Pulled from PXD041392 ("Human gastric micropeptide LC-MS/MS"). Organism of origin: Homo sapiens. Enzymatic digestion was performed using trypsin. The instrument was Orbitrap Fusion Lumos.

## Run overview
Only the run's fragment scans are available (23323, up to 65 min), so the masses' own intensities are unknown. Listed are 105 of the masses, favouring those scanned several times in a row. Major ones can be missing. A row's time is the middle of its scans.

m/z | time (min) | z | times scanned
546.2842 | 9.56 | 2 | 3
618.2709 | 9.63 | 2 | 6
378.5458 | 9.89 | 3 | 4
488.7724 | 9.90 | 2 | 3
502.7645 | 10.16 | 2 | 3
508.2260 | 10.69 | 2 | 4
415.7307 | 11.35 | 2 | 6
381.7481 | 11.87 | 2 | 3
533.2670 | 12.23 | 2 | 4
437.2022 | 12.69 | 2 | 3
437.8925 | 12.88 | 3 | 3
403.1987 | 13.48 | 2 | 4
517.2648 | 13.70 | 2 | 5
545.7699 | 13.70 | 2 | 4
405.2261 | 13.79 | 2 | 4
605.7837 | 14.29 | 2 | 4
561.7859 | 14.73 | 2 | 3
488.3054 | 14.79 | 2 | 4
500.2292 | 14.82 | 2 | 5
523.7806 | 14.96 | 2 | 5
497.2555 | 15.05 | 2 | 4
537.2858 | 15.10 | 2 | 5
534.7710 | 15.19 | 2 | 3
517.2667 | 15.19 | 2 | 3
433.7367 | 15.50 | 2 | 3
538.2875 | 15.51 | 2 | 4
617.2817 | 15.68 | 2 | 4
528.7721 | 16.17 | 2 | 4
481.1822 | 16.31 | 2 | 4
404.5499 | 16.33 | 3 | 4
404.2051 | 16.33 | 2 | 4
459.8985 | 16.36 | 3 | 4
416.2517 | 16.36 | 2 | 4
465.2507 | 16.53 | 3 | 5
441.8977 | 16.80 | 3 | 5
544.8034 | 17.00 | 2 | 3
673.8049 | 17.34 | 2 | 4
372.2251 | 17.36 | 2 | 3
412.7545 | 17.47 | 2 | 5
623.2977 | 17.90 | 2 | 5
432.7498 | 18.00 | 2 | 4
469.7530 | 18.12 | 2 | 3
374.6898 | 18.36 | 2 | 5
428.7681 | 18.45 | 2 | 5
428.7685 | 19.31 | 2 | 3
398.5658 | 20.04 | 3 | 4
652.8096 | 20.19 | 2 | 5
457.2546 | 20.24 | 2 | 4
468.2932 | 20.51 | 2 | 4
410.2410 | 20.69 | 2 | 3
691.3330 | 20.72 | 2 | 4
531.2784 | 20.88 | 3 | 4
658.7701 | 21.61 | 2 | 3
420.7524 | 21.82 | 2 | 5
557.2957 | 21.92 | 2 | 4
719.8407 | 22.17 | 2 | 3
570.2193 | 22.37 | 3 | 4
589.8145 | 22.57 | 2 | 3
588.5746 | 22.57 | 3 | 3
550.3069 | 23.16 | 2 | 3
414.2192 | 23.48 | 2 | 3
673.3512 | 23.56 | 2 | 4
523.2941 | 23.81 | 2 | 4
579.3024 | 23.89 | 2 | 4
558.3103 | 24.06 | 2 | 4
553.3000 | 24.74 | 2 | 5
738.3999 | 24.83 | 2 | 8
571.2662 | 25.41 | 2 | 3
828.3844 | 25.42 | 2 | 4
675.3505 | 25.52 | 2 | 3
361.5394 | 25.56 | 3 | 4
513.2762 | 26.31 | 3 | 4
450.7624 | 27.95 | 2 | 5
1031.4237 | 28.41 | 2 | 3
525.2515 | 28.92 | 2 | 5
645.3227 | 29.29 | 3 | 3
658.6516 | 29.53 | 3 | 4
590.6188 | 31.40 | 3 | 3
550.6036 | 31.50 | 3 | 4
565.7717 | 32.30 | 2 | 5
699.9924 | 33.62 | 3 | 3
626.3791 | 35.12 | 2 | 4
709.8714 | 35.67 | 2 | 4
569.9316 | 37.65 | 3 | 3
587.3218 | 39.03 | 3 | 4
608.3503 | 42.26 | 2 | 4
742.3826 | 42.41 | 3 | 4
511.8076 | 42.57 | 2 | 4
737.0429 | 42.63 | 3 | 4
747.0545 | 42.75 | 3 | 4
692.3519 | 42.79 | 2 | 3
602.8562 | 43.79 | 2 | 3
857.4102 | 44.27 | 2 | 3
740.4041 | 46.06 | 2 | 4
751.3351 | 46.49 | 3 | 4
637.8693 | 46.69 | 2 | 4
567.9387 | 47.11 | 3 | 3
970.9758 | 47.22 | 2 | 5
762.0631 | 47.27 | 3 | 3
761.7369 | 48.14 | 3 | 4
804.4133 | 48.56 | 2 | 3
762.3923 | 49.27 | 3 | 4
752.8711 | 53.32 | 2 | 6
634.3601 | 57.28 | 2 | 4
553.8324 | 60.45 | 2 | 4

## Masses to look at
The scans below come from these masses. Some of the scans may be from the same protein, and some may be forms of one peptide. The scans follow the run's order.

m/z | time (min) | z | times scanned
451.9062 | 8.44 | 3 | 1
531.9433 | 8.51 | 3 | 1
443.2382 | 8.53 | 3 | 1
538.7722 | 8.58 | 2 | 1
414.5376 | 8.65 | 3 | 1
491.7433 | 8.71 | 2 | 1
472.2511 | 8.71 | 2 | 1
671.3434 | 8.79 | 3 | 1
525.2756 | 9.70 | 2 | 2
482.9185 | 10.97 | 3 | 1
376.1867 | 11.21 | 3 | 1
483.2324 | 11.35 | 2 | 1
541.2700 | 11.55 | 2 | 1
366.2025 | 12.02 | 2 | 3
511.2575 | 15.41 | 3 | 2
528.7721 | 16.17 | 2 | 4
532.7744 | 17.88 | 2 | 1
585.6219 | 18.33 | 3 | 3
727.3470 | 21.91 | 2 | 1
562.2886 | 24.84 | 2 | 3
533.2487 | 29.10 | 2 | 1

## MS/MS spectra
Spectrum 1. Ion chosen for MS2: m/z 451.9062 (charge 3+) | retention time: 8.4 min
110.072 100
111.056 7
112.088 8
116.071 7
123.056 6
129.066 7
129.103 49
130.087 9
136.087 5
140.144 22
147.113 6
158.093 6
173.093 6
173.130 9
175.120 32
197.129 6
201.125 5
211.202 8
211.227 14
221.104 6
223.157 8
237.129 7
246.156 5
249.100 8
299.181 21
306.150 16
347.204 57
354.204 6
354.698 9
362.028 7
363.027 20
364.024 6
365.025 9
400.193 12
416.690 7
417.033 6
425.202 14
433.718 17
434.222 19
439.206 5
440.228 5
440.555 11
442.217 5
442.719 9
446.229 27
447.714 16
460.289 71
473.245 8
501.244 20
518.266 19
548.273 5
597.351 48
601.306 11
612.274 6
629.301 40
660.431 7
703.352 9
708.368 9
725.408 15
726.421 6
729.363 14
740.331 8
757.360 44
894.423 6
Annotation: 175.120 -> y1, 246.156 -> y2, 347.204 -> y3, 460.289 -> y4, 597.351 -> y5, 299.181 -> y5^2+, 725.408 -> y6, 400.193 -> b3, 501.244 -> b4, 629.301 -> b5, 757.360 -> b6, 894.423 -> b7, 447.714 -> b7^2+, 158.093 -> y1-NH3, 354.204 -> y6-H2O^2+, 354.698 -> y6-NH3^2+, 612.274 -> b5-NH3, 306.150 -> b5-H2O^2+, 740.331 -> b6-NH3, 439.206 -> b7-NH3^2+, 473.245 -> a4, 601.306 -> a5, 729.363 -> a6, 446.229 -> p-NH3^3+, 173.093 -> int TA, 110.072 -> imm. H, 112.088 -> imm. R-NH3
Peptide call: RENTQQHITAR (confidence 99%)

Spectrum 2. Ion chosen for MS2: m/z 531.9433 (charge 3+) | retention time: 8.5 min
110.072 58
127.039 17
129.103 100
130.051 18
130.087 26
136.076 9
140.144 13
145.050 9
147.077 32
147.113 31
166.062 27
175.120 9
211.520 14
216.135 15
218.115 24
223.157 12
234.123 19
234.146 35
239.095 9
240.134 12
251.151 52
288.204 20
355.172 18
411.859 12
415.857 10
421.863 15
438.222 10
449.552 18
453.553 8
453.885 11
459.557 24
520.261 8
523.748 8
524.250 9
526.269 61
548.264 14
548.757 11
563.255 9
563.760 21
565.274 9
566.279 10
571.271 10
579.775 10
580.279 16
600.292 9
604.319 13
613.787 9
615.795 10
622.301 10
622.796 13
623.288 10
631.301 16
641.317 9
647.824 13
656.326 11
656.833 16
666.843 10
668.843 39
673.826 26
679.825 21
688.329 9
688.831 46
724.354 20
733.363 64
Annotation: 147.113 -> y1, 234.146 -> y2, 604.319 -> y11^2+, 668.843 -> y12^2+, 733.363 -> y13^2+, 631.301 -> b11^2+, 724.354 -> b13^2+, 129.103 -> y1-H2O, 130.087 -> y1-NH3, 216.135 -> y2-H2O, 240.134 -> b2-H2O, 622.301 -> b11-H2O^2+, 622.796 -> b11-NH3^2+, 526.269 -> p-NH3^3+
Peptide call: KEEESVRTQSSVSK (confidence 90%)

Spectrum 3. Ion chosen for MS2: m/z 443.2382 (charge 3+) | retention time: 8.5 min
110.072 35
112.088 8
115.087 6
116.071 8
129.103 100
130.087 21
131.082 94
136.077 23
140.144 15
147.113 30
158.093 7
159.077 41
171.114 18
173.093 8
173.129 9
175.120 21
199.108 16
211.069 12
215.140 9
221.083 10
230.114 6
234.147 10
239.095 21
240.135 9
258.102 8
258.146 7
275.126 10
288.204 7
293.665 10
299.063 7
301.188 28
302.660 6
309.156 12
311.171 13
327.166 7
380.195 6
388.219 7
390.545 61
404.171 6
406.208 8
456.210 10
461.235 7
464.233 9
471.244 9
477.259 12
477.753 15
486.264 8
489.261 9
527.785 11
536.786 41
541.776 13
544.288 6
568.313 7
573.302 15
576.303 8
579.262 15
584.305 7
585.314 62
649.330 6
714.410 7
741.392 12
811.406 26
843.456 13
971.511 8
Annotation: 147.113 -> y1, 301.188 -> y3, 388.219 -> y4, 489.261 -> y5, 293.665 -> y6^2+, 714.410 -> y7, 843.456 -> y8, 971.511 -> y9, 486.264 -> y9^2+, 536.786 -> y10^2+, 585.314 -> y11^2+, 390.545 -> y11^3+, 159.077 -> b2, 129.103 -> y1-H2O, 130.087 -> y1-NH3, 568.313 -> y6-H2O, 477.259 -> y9-H2O^2+, 477.753 -> y9-NH3^2+, 527.785 -> y10-H2O^2+, 576.303 -> y11-H2O^2+, 131.082 -> a2, 171.114 -> int PT-CO, 199.108 -> int PT, 230.114 -> int TQ, 240.135 -> int EK-H2O, 258.146 -> int EK, 309.156 -> int PTQ-H2O, 327.166 -> int PTQ, 456.210 -> int PTQE, 584.305 -> int PTQEK
Peptide call: SAPTQEKPTSPGK (confidence 99%)

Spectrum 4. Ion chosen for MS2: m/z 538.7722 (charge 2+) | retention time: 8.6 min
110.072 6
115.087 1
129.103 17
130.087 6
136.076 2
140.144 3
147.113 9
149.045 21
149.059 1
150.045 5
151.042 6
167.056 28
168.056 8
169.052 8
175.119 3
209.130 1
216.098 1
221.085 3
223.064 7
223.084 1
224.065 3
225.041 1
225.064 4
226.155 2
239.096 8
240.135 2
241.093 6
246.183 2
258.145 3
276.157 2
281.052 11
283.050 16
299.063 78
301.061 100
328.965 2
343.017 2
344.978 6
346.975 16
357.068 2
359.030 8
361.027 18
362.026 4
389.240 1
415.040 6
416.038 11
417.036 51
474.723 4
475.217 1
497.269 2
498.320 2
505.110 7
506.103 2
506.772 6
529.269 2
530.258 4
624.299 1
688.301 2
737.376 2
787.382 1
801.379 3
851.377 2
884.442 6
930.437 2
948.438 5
Annotation: 147.113 -> y1, 276.157 -> y2, 389.240 -> y3, 851.377 -> y7, 948.438 -> y8, 474.723 -> y8^2+, 226.155 -> b2, 688.301 -> b6, 801.379 -> b7, 930.437 -> b8, 129.103 -> y1-H2O, 130.087 -> y1-NH3, 258.145 -> y2-H2O, 787.382 -> y7-CH4SO, 884.442 -> y8-CH4SO, 209.130 -> b2-NH3, 624.299 -> b6-CH4SO, 506.772 -> p-CH4SO^2+, 530.258 -> p-NH3^2+
Peptide call: KPDM[Oxidation]AEIEK (confidence 65%)

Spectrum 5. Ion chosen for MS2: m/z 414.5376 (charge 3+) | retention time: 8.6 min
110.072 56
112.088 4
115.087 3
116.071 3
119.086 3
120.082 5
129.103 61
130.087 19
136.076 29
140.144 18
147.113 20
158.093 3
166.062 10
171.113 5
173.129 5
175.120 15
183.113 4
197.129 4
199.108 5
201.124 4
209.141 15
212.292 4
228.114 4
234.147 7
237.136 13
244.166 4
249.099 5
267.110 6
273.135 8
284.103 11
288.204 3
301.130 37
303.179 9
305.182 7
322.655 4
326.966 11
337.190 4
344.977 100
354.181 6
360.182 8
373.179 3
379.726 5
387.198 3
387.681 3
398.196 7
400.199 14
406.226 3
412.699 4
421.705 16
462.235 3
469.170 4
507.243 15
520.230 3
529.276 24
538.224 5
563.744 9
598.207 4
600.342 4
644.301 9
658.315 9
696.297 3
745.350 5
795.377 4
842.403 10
Annotation: 147.113 -> y1, 234.147 -> y2, 305.182 -> y3, 507.243 -> y5, 644.301 -> y6, 322.655 -> y6^2+, 745.350 -> y7, 373.179 -> y7^2+, 842.403 -> y8, 421.705 -> y8^2+, 360.182 -> y10^3+, 301.130 -> b2, 400.199 -> b3, 129.103 -> y1-H2O, 130.087 -> y1-NH3, 412.699 -> y8-H2O^2+, 462.235 -> y9-H2O^2+, 273.135 -> a2, 538.224 -> int PTHSD, 110.072 -> imm. H, 136.076 -> imm. Y
Peptide call: YHVPTHSDASK (confidence 99%)

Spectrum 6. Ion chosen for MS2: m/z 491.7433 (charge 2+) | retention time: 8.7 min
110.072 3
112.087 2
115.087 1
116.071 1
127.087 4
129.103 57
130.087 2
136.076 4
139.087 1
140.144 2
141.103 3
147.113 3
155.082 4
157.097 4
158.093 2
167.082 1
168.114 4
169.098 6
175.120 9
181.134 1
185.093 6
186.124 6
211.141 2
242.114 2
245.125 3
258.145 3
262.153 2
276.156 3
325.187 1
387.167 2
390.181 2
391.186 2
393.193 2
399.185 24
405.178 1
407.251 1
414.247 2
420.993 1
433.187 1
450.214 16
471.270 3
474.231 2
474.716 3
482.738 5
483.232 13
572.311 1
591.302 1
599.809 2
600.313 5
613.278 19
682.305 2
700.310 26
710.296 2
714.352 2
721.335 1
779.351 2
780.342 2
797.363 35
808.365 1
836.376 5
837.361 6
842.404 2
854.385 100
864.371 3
Annotation: 175.120 -> y1, 262.153 -> y2, 393.193 -> y3, 450.214 -> y4, 613.278 -> y5, 700.310 -> y6, 797.363 -> y7, 399.185 -> y7^2+, 854.385 -> y8, 186.124 -> b2, 721.335 -> b7, 808.365 -> b8, 158.093 -> y1-NH3, 245.125 -> y2-NH3, 433.187 -> y4-NH3, 682.305 -> y6-H2O, 779.351 -> y7-H2O, 780.342 -> y7-NH3, 390.181 -> y7-H2O^2+, 836.376 -> y8-H2O, 837.361 -> y8-NH3, 168.114 -> b2-H2O, 169.098 -> b2-NH3, 482.738 -> p-H2O^2+, 483.232 -> p-NH3^2+, 127.087 -> int GP-CO, 155.082 -> int GP, 157.097 -> int PS-CO, 167.082 -> int PS-H2O, 185.093 -> int PS, 242.114 -> int GPS, 405.178 -> int GPSY, 112.087 -> imm. R-NH3, 136.076 -> imm. Y
Peptide call: KGPSYGMSR (confidence 99%)

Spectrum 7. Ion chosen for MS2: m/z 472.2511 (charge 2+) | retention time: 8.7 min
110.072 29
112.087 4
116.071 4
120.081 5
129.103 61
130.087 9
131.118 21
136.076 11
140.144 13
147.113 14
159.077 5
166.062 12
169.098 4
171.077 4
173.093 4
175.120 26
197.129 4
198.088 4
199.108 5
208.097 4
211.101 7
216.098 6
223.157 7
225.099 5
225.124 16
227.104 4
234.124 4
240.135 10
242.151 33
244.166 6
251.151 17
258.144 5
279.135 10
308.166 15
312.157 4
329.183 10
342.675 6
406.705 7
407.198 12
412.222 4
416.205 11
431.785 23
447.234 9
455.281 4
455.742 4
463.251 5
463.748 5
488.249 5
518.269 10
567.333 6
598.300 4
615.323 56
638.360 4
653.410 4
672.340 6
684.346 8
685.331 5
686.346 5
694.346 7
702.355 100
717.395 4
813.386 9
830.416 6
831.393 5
Annotation: 175.120 -> y1, 447.234 -> y4, 518.269 -> y5, 615.323 -> y6, 308.166 -> y6^2+, 702.355 -> y7, 830.416 -> y8, 242.151 -> b2, 329.183 -> b3, 598.300 -> y6-NH3, 684.346 -> y7-H2O, 685.331 -> y7-NH3, 342.675 -> y7-H2O^2+, 813.386 -> y8-NH3, 406.705 -> y8-H2O^2+, 407.198 -> y8-NH3^2+, 225.124 -> b2-NH3, 312.157 -> b3-NH3, 463.251 -> p-H2O^2+, 169.098 -> int PA, 198.088 -> int QS-H2O, 216.098 -> int QS, 112.087 -> imm. R-NH3, 463.748 -> p-H2O^2+ iso1
Peptide call: IQSPAGQSR (confidence 99%)

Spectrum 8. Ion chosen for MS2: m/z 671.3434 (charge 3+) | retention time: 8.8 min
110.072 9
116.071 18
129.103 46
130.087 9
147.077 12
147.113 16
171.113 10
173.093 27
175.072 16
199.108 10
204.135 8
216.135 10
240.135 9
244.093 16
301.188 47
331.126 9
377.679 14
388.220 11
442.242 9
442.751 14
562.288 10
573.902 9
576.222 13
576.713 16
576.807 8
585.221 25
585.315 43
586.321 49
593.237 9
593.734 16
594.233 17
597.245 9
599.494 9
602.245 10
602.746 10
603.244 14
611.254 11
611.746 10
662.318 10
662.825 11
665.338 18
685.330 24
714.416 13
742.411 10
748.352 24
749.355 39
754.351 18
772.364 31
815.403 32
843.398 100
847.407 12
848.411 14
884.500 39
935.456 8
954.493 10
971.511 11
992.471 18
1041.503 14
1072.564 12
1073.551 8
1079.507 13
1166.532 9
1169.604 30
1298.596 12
Against scan 3, the neutral mass is about 684.32 Da heavier. Shared peaks include scan 3's y1, y3, y4, y7, y9 and y11^2+. Moved by the same mass: scan 3's b2 to 843.398 (b8 here).
Annotation: 147.113 -> y1, 204.135 -> y2, 301.188 -> y3, 388.220 -> y4, 586.321 -> y6, 714.416 -> y7, 971.511 -> y9, 1072.564 -> y10, 1169.604 -> y11, 585.315 -> y11^2+, 442.242 -> b4, 685.330 -> b6, 772.364 -> b7, 843.398 -> b8, 1041.503 -> b10, 1298.596 -> b12, 129.103 -> y1-H2O, 130.087 -> y1-NH3, 954.493 -> y9-NH3, 576.807 -> y11-NH3^2+, 754.351 -> b7-H2O, 377.679 -> b7-H2O^2+, 847.407 -> b16-H2O^2+, 815.403 -> a8, 665.338 -> p-H2O^3+, 171.113 -> int PT-CO, 199.108 -> int PT, 244.093 -> int QD, 331.126 -> int QDS
Peptide call: RVGEQDSAPTQEKPTSPGK (confidence 99%)

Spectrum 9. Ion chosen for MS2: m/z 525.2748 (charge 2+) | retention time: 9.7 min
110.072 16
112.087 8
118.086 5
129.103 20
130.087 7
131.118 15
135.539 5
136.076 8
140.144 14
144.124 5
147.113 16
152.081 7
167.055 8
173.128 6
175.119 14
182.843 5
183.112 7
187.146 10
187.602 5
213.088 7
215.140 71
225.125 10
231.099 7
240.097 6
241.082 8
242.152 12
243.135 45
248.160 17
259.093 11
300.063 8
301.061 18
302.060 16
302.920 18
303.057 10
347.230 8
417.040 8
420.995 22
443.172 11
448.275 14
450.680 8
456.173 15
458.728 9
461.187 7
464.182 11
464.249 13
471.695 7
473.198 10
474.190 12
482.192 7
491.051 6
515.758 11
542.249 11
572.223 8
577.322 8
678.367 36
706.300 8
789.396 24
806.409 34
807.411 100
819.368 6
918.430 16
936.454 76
Annotation: 147.113 -> y1, 248.160 -> y2, 347.230 -> y3, 448.275 -> y4, 577.322 -> y5, 678.367 -> y6, 807.411 -> y7, 936.454 -> y8, 243.135 -> b2, 129.103 -> y1-H2O, 130.087 -> y1-NH3, 789.396 -> y7-H2O, 225.125 -> b2-H2O, 215.140 -> a2, 213.088 -> int ET-H2O, 231.099 -> int ET, 241.082 -> int EE-H2O, 259.093 -> int EE, 461.187 -> int ETET
Peptide call: IEETETVTK (confidence 99%)

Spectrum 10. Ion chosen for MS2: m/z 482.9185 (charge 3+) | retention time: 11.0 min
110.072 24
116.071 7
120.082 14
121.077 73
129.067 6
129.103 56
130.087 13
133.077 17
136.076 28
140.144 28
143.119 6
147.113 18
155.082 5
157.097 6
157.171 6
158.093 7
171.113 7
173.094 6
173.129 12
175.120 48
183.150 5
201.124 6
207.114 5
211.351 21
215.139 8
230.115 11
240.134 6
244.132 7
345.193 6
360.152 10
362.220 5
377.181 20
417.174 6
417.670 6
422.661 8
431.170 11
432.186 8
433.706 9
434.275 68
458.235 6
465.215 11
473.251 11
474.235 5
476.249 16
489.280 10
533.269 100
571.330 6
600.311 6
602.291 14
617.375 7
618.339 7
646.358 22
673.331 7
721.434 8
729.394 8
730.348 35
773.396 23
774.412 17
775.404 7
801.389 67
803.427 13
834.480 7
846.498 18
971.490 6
Annotation: 175.120 -> y1, 377.181 -> y3, 476.249 -> y4, 533.269 -> y5, 646.358 -> y6, 774.412 -> y8, 345.193 -> b3, 473.251 -> b4, 602.291 -> b5, 673.331 -> b6, 730.348 -> b7, 801.389 -> b8, 971.490 -> b10, 158.093 -> y1-NH3, 360.152 -> y3-NH3, 458.235 -> y4-H2O, 230.115 -> y4-NH3^2+, 773.396 -> a8, 244.132 -> int GVS
Peptide call: SRTQEAGALGVSDR (confidence 99%)

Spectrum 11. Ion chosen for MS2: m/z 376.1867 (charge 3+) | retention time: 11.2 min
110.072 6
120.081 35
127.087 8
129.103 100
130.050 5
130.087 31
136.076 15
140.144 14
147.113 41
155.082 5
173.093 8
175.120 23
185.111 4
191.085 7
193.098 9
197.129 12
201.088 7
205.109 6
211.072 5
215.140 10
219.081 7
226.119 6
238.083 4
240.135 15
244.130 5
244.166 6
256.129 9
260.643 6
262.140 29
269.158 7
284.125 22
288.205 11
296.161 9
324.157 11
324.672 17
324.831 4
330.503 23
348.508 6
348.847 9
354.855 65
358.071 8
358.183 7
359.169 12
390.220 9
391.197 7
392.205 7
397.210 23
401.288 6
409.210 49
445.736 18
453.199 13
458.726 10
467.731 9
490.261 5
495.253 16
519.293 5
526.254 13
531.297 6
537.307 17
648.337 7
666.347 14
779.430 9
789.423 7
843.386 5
Annotation: 147.113 -> y1, 262.140 -> y2, 409.210 -> y3, 205.109 -> y3^2+, 537.307 -> y4, 269.158 -> y4^2+, 666.347 -> y5, 779.430 -> y6, 390.220 -> y6^2+, 490.261 -> y8^2+, 219.081 -> b2, 129.103 -> y1-H2O, 130.087 -> y1-NH3, 244.130 -> y2-H2O, 391.197 -> y3-H2O, 519.293 -> y4-H2O, 260.643 -> y4-NH3^2+, 648.337 -> y5-H2O, 324.672 -> y5-H2O^2+, 445.736 -> y7-H2O^2+, 155.082 -> b2-CH4SO, 284.125 -> b3-CH4SO, 397.210 -> b4-CH4SO, 526.254 -> b5-CH4SO, 191.085 -> a2, 354.855 -> p-CH4SO^3+, 120.081 -> imm. F
Peptide call: M[Oxidation]AEIEKFDK (confidence 99%)

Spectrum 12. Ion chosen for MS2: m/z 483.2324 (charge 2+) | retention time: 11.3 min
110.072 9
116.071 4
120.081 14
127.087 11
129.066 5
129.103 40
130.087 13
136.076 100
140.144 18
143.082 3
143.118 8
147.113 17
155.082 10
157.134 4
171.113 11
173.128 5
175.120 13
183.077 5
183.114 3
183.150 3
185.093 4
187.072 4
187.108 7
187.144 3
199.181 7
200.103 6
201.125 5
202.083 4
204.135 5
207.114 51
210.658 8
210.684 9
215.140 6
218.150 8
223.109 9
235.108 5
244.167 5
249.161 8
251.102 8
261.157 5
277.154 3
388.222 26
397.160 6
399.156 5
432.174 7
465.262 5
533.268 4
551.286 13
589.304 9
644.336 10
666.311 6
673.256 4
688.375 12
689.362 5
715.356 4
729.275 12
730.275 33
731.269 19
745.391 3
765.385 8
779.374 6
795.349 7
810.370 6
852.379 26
Annotation: 147.113 -> y1, 204.135 -> y2, 388.222 -> y4, 551.286 -> y5, 666.311 -> y6, 795.349 -> y7, 852.379 -> y8, 171.113 -> b2, 129.103 -> y1-H2O, 130.087 -> y1-NH3, 187.108 -> y2-NH3, 533.268 -> y5-H2O, 143.118 -> a2, 136.076 -> imm. Y
Peptide call: LGEDYPSGK (confidence 99%)

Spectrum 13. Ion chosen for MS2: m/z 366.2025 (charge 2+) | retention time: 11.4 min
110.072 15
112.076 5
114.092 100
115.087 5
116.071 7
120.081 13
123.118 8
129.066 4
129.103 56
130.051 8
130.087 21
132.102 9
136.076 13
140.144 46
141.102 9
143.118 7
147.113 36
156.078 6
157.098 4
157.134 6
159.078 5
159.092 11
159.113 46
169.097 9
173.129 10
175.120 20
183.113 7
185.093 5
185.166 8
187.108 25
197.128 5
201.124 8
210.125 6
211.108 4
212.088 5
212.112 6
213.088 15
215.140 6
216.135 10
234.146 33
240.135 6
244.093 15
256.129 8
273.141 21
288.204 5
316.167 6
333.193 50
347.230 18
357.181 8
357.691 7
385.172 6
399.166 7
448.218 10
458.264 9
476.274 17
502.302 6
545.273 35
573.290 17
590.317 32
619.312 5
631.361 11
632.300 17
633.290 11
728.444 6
Annotation: 147.113 -> y1, 347.230 -> y3, 476.274 -> y4, 185.093 -> b2, 256.129 -> b3, 385.172 -> b4, 129.103 -> y1-H2O, 130.087 -> y1-NH3, 458.264 -> y4-H2O, 157.098 -> a2, 357.181 -> a4, 357.691 -> p-NH3^2+
Peptide call: SPAESIK (confidence 80%)

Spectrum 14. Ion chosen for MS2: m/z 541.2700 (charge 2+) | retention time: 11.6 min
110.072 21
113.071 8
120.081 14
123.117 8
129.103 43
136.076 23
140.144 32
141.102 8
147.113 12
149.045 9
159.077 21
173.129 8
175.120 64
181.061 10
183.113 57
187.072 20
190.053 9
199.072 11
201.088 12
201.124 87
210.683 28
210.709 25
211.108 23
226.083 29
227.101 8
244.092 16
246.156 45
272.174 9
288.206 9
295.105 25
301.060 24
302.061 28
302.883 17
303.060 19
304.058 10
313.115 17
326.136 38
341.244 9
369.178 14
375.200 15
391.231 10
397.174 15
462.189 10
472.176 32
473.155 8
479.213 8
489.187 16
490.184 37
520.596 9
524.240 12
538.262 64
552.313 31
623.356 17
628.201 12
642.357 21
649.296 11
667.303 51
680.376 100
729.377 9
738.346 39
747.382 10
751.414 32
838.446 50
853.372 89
Annotation: 175.120 -> y1, 288.206 -> y2, 552.313 -> y4, 623.356 -> y5, 680.376 -> y6, 751.414 -> y7, 838.446 -> y8, 244.092 -> b2, 226.083 -> b2-H2O, 313.115 -> b3-H2O, 136.076 -> imm. Y
Peptide call: ENSAGATYIR (confidence 99%)

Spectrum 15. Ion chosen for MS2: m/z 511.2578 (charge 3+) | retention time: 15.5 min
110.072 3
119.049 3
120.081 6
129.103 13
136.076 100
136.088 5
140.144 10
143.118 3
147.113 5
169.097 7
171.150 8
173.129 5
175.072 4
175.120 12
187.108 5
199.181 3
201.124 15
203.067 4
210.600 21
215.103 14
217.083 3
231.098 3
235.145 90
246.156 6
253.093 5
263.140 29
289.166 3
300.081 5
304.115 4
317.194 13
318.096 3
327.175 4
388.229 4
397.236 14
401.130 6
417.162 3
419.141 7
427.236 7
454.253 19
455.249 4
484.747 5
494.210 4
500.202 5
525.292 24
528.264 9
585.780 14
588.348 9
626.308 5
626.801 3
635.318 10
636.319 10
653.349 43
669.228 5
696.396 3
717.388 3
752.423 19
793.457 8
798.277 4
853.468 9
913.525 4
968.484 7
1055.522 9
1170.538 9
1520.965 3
Annotation: 175.120 -> y1, 246.156 -> y2, 317.194 -> y3, 454.253 -> y4, 525.292 -> y5, 653.349 -> y6, 327.175 -> y6^2+, 752.423 -> y7, 853.468 -> y8, 427.236 -> y8^2+, 968.484 -> y9, 484.747 -> y9^2+, 1055.522 -> y10, 528.264 -> y10^2+, 1170.538 -> y11, 585.780 -> y11^2+, 635.318 -> y12^2+, 263.140 -> b2, 636.319 -> y6-NH3, 626.308 -> y12-H2O^2+, 626.801 -> y12-NH3^2+, 235.145 -> a2, 173.129 -> int TV-CO, 175.072 -> int DS-CO, 187.108 -> int VD-CO, 201.124 -> int TV, 203.067 -> int DS, 215.103 -> int VD, 217.083 -> int DT, 300.081 -> int DSD-H2O, 304.115 -> int SDT, 318.096 -> int DSD, 417.162 -> int VDSD, 419.141 -> int DSDT, 110.072 -> imm. H, 136.076 -> imm. Y
Peptide call: YVVDSDTVQAHAAR (confidence 99%)

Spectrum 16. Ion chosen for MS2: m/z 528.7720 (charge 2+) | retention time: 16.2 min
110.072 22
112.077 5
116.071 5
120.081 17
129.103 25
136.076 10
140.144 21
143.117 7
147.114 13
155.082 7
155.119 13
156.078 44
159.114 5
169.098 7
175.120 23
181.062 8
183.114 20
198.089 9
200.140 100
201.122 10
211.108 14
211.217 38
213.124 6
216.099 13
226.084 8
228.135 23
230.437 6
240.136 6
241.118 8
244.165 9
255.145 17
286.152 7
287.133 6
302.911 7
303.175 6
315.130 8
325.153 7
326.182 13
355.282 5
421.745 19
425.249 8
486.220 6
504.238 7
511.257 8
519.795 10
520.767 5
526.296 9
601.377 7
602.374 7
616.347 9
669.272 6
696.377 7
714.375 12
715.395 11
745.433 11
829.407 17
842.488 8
Annotation: 156.078 -> y1, 255.145 -> y2, 326.182 -> y3, 425.249 -> y4, 526.296 -> y5, 714.375 -> y7, 829.407 -> y8, 228.135 -> b2, 696.377 -> y7-H2O, 211.108 -> b2-NH3, 325.153 -> b3-H2O, 200.140 -> a2, 110.072 -> imm. H
Peptide call: NLDSTTVAVH (confidence 99%)

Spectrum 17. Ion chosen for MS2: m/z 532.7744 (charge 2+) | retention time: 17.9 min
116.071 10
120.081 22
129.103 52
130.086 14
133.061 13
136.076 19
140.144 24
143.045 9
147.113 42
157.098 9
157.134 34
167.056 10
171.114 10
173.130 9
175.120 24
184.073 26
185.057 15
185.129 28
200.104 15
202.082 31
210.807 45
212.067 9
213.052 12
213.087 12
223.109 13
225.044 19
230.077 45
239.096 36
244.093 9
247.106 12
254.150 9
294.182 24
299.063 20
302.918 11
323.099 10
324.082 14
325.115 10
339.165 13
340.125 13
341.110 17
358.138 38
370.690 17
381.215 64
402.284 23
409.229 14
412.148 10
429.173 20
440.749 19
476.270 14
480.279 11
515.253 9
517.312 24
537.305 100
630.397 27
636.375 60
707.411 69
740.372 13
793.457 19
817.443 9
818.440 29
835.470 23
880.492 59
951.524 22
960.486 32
Annotation: 147.113 -> y1, 294.182 -> y2, 381.215 -> y3, 480.279 -> y4, 537.305 -> y5, 636.375 -> y6, 707.411 -> y7, 835.470 -> y8, 230.077 -> b2, 358.138 -> b3, 429.173 -> b4, 129.103 -> y1-H2O, 130.086 -> y1-NH3, 818.440 -> y8-NH3, 409.229 -> y8-H2O^2+, 212.067 -> b2-H2O, 213.052 -> b2-NH3, 340.125 -> b3-H2O, 341.110 -> b3-NH3, 412.148 -> b4-NH3, 202.082 -> a2, 157.098 -> int VG, 171.114 -> int AV, 200.104 -> int QA, 244.093 -> int DQ, 120.081 -> imm. F
Peptide call: NDQAVGVSFK (confidence 99%)

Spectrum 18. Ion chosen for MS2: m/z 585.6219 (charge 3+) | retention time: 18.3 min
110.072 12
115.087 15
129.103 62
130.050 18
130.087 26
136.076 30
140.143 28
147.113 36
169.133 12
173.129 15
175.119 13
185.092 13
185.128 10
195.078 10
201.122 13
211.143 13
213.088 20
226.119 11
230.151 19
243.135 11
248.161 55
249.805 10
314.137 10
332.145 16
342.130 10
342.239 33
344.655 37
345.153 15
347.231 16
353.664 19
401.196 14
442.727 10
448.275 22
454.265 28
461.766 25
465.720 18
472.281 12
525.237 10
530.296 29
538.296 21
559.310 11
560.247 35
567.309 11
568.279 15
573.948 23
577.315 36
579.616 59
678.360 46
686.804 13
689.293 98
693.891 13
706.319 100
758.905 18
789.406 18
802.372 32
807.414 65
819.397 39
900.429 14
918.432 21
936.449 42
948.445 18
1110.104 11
Relative to scan 9, this peptide measures about 705.31 Da heavier. The peaks in common include that scan's y1, y2, y3, y4, y5, y6, y7 and y8. Shifted by that mass: that scan's b2 to 948.445 (b7 here).
Annotation: 147.113 -> y1, 248.161 -> y2, 347.231 -> y3, 448.275 -> y4, 577.315 -> y5, 678.360 -> y6, 807.414 -> y7, 936.449 -> y8, 706.319 -> b5, 353.664 -> b5^2+, 819.397 -> b6, 948.445 -> b7, 129.103 -> y1-H2O, 130.087 -> y1-NH3, 230.151 -> y2-H2O, 559.310 -> y5-H2O, 789.406 -> y7-H2O, 918.432 -> y8-H2O, 560.247 -> b4-NH3, 689.293 -> b5-NH3, 344.655 -> b5-H2O^2+, 345.153 -> b5-NH3^2+, 802.372 -> b6-NH3, 401.196 -> b6-H2O^2+, 465.720 -> b7-H2O^2+, 579.616 -> p-H2O^3+, 173.129 -> int TV-CO, 201.122 -> int TV, 243.135 -> int EI, 314.137 -> int TET-H2O, 332.145 -> int TET, 136.076 -> imm. Y
Peptide call: QERYEIEETETVTK (confidence 99%)

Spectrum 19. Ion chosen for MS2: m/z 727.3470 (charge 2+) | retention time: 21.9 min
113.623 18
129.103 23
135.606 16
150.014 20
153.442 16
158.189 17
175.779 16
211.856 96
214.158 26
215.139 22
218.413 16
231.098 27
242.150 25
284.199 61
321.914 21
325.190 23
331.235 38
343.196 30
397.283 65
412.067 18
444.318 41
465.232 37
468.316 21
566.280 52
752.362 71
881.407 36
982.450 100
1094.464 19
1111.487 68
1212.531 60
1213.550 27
Annotation: 465.232 -> y5, 566.280 -> y6, 752.362 -> y7, 881.407 -> y8, 982.450 -> y9, 1111.487 -> y10, 1212.531 -> y11, 242.150 -> b3, 343.196 -> b4, 129.103 -> y1-H2O, 1094.464 -> y10-NH3, 325.190 -> b4-H2O, 214.158 -> a3, 215.139 -> int IT, 231.098 -> int TE
Peptide call: AGITETEWTSGSSK (confidence 99%)

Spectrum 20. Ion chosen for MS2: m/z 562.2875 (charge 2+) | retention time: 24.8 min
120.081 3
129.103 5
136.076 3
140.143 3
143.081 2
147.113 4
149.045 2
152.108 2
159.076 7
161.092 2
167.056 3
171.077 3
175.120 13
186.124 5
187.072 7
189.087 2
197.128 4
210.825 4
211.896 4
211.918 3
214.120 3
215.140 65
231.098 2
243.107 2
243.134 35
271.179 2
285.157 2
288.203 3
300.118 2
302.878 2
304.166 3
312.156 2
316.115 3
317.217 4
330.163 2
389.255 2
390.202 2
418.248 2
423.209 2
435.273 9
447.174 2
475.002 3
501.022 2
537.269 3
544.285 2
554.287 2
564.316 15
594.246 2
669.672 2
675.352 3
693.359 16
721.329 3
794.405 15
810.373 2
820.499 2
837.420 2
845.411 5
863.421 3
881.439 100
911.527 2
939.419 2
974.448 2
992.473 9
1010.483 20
Annotation: 175.120 -> y1, 288.203 -> y2, 435.273 -> y3, 564.316 -> y4, 693.359 -> y5, 794.405 -> y6, 881.439 -> y7, 1010.483 -> y8, 243.134 -> b2, 330.163 -> b3, 271.179 -> y2-NH3, 418.248 -> y3-NH3, 675.352 -> y5-H2O, 863.421 -> y7-H2O, 992.473 -> y8-H2O, 312.156 -> b3-H2O, 215.140 -> a2, 161.092 -> int ST-CO, 171.077 -> int ST-H2O, 189.087 -> int ST, 231.098 -> int TE, 390.202 -> int EFI, 447.174 -> int ESTE, 120.081 -> imm. F
Peptide call: LESTEEFIR (confidence 99%)

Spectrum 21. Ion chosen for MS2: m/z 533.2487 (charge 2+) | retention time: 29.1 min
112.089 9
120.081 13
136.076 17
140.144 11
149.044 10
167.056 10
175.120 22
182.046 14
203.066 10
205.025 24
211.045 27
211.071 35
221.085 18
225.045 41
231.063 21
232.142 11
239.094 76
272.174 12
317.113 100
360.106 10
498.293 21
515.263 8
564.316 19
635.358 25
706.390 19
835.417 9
Annotation: 175.120 -> y1, 564.316 -> y4, 635.358 -> y5, 706.390 -> y6, 231.063 -> b2, 360.106 -> b3, 203.066 -> a2, 112.089 -> imm. R-NH3, 120.081 -> imm. F
Peptide call: DDEAAFLER (confidence 99%)

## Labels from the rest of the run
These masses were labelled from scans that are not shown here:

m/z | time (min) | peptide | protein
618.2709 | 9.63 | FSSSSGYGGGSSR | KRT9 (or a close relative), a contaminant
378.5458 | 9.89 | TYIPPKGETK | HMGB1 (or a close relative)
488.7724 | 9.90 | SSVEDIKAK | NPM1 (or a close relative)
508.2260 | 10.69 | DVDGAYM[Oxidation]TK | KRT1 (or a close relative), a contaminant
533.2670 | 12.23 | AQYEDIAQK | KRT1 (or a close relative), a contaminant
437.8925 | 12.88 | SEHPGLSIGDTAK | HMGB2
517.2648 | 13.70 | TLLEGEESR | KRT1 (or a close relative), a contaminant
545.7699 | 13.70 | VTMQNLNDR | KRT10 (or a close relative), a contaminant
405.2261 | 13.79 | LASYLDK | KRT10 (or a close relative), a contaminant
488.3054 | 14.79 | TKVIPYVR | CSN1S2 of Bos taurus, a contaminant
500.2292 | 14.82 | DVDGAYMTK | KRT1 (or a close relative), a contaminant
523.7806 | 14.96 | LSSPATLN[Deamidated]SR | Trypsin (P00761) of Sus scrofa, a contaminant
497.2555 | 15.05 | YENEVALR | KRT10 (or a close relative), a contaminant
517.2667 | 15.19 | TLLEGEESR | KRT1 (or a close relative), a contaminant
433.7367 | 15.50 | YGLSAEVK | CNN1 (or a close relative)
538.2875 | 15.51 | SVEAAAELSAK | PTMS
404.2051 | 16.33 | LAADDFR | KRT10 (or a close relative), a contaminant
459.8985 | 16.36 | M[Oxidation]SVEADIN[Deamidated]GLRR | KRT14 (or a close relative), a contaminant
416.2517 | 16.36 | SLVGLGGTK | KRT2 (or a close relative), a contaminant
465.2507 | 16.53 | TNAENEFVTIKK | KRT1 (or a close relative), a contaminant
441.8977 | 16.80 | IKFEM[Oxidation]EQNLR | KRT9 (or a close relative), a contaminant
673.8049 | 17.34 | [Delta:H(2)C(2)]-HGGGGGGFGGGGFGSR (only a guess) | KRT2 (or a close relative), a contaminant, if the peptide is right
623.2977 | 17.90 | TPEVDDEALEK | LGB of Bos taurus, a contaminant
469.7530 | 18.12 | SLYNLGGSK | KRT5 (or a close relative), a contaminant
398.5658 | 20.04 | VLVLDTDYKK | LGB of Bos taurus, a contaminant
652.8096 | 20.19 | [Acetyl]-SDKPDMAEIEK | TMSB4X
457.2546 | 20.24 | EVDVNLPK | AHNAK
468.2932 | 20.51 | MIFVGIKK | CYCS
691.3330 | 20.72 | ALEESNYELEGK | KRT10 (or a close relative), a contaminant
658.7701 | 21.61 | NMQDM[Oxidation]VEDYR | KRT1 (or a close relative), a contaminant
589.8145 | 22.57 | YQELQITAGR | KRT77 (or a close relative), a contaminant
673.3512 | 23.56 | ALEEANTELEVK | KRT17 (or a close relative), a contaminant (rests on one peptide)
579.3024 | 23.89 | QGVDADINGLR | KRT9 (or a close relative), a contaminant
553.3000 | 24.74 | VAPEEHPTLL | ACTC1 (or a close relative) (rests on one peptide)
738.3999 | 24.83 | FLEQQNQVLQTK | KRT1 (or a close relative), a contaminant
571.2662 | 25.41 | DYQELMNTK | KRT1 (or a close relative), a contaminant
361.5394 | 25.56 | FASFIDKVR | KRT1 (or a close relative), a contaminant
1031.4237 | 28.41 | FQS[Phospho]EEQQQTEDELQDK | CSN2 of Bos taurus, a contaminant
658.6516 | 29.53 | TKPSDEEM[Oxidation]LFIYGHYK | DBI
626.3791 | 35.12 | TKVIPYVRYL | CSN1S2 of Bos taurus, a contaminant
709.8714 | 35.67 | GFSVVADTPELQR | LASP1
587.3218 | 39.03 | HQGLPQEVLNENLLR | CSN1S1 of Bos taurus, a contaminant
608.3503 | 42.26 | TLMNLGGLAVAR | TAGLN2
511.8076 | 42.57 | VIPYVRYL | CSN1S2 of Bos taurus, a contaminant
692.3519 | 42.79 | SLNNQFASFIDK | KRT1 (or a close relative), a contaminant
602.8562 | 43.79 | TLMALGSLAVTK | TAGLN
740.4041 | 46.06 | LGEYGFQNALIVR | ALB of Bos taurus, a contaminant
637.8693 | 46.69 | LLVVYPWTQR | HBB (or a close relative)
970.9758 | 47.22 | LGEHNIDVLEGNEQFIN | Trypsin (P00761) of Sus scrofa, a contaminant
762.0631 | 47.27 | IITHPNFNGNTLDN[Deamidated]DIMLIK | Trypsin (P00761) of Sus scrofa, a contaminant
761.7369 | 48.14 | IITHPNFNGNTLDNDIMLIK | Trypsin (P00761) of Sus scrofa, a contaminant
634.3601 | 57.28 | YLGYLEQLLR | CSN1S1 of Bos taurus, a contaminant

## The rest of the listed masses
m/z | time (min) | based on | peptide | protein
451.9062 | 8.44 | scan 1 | RENTQQHITAR | CTSG
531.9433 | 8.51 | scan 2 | KEEESVRTQSSVSK | SYNPO2
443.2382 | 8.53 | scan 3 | SAPTQEKPTSPGK | SORBS1
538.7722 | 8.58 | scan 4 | KPDM[Oxidation]AEIEK (uncertain) | TMSB4X, if the peptide is right
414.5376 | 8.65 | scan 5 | YHVPTHSDASK | PDLIM5
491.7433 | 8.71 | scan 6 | KGPSYGMSR | TAGLN
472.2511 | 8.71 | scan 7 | IQSPAGQSR | CTSG
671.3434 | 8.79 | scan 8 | RVGEQDSAPTQEKPTSPGK | SORBS1
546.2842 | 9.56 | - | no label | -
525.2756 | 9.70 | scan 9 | IEETETVTK | CALD1
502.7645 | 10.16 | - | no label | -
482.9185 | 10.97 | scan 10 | SRTQEAGALGVSDR | SYNM
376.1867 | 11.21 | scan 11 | M[Oxidation]AEIEKFDK | TMSB4X (or a close relative)
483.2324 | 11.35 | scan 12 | LGEDYPSGK | DHX15
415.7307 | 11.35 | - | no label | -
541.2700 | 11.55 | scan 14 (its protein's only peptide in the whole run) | ENSAGATYIR | SRP72 (rests on one peptide)
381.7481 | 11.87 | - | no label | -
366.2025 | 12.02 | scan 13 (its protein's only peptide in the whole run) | SPAESIK (uncertain) | ATXN7 (or a close relative), if the peptide is right (rests on one peptide)
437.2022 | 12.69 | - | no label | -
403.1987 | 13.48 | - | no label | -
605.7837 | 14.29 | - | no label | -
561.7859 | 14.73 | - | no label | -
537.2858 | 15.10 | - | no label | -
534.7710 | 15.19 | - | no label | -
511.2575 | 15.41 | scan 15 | YVVDSDTVQAHAAR | SYNPO2
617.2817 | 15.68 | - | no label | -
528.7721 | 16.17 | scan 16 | NLDSTTVAVH | CSRP1
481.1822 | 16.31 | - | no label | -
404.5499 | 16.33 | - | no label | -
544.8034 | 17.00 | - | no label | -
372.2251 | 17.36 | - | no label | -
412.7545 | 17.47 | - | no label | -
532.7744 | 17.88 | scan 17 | NDQAVGVSFK | SYNM
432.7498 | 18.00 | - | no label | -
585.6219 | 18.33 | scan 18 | QERYEIEETETVTK | CALD1
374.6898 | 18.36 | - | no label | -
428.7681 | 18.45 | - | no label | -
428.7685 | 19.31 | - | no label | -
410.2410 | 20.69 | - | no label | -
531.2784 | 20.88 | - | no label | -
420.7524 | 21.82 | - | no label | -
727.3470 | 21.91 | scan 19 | AGITETEWTSGSSK | TMPO
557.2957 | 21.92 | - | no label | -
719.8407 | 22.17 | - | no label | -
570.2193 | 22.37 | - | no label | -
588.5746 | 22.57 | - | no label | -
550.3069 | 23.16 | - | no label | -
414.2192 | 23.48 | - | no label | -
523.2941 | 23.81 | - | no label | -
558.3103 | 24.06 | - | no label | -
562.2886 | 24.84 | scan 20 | LESTEEFIR | SORBS1
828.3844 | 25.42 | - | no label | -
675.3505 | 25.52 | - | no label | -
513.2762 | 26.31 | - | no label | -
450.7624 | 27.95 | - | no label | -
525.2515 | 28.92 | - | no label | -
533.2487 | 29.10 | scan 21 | DDEAAFLER | CALD1
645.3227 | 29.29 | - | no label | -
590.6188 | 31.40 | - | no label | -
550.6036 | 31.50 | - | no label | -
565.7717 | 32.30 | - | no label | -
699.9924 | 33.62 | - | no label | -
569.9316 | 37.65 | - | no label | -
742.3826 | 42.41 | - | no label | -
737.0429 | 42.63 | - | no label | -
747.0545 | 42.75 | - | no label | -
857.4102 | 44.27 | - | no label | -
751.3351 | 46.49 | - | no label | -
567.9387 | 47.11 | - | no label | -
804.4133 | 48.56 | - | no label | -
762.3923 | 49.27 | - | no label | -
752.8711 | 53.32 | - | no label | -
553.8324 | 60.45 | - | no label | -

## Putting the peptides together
- Scans 1 and 7: 2 peptides of Cathepsin G (CTSG, P08311). These scans cover residues 40-48 and 82-92 of its 255 residues.
- Scans 2 and 15: 2 peptides of Synaptopodin-2 (SYNPO2, Q9UMS6). These scans cover residues 539-552 and 886-899 of its 1093 residues.
- Scans 3, 8 and 20: 3 peptides of Sorbin and SH3 domain-containing protein 1 (SORBS1, Q9BX66). These scans cover residues 335-353 and 723-731 of its 1292 residues.
- Scans 9, 18 and 21: 3 peptides of Caldesmon (CALD1, Q05682). These scans cover residues 91-99 and 157-170 of its 793 residues.
- Scans 10 and 17: 2 peptides of Synemin (SYNM, O15061). These scans cover residues 1474-1487 and 1497-1506 of its 1565 residues.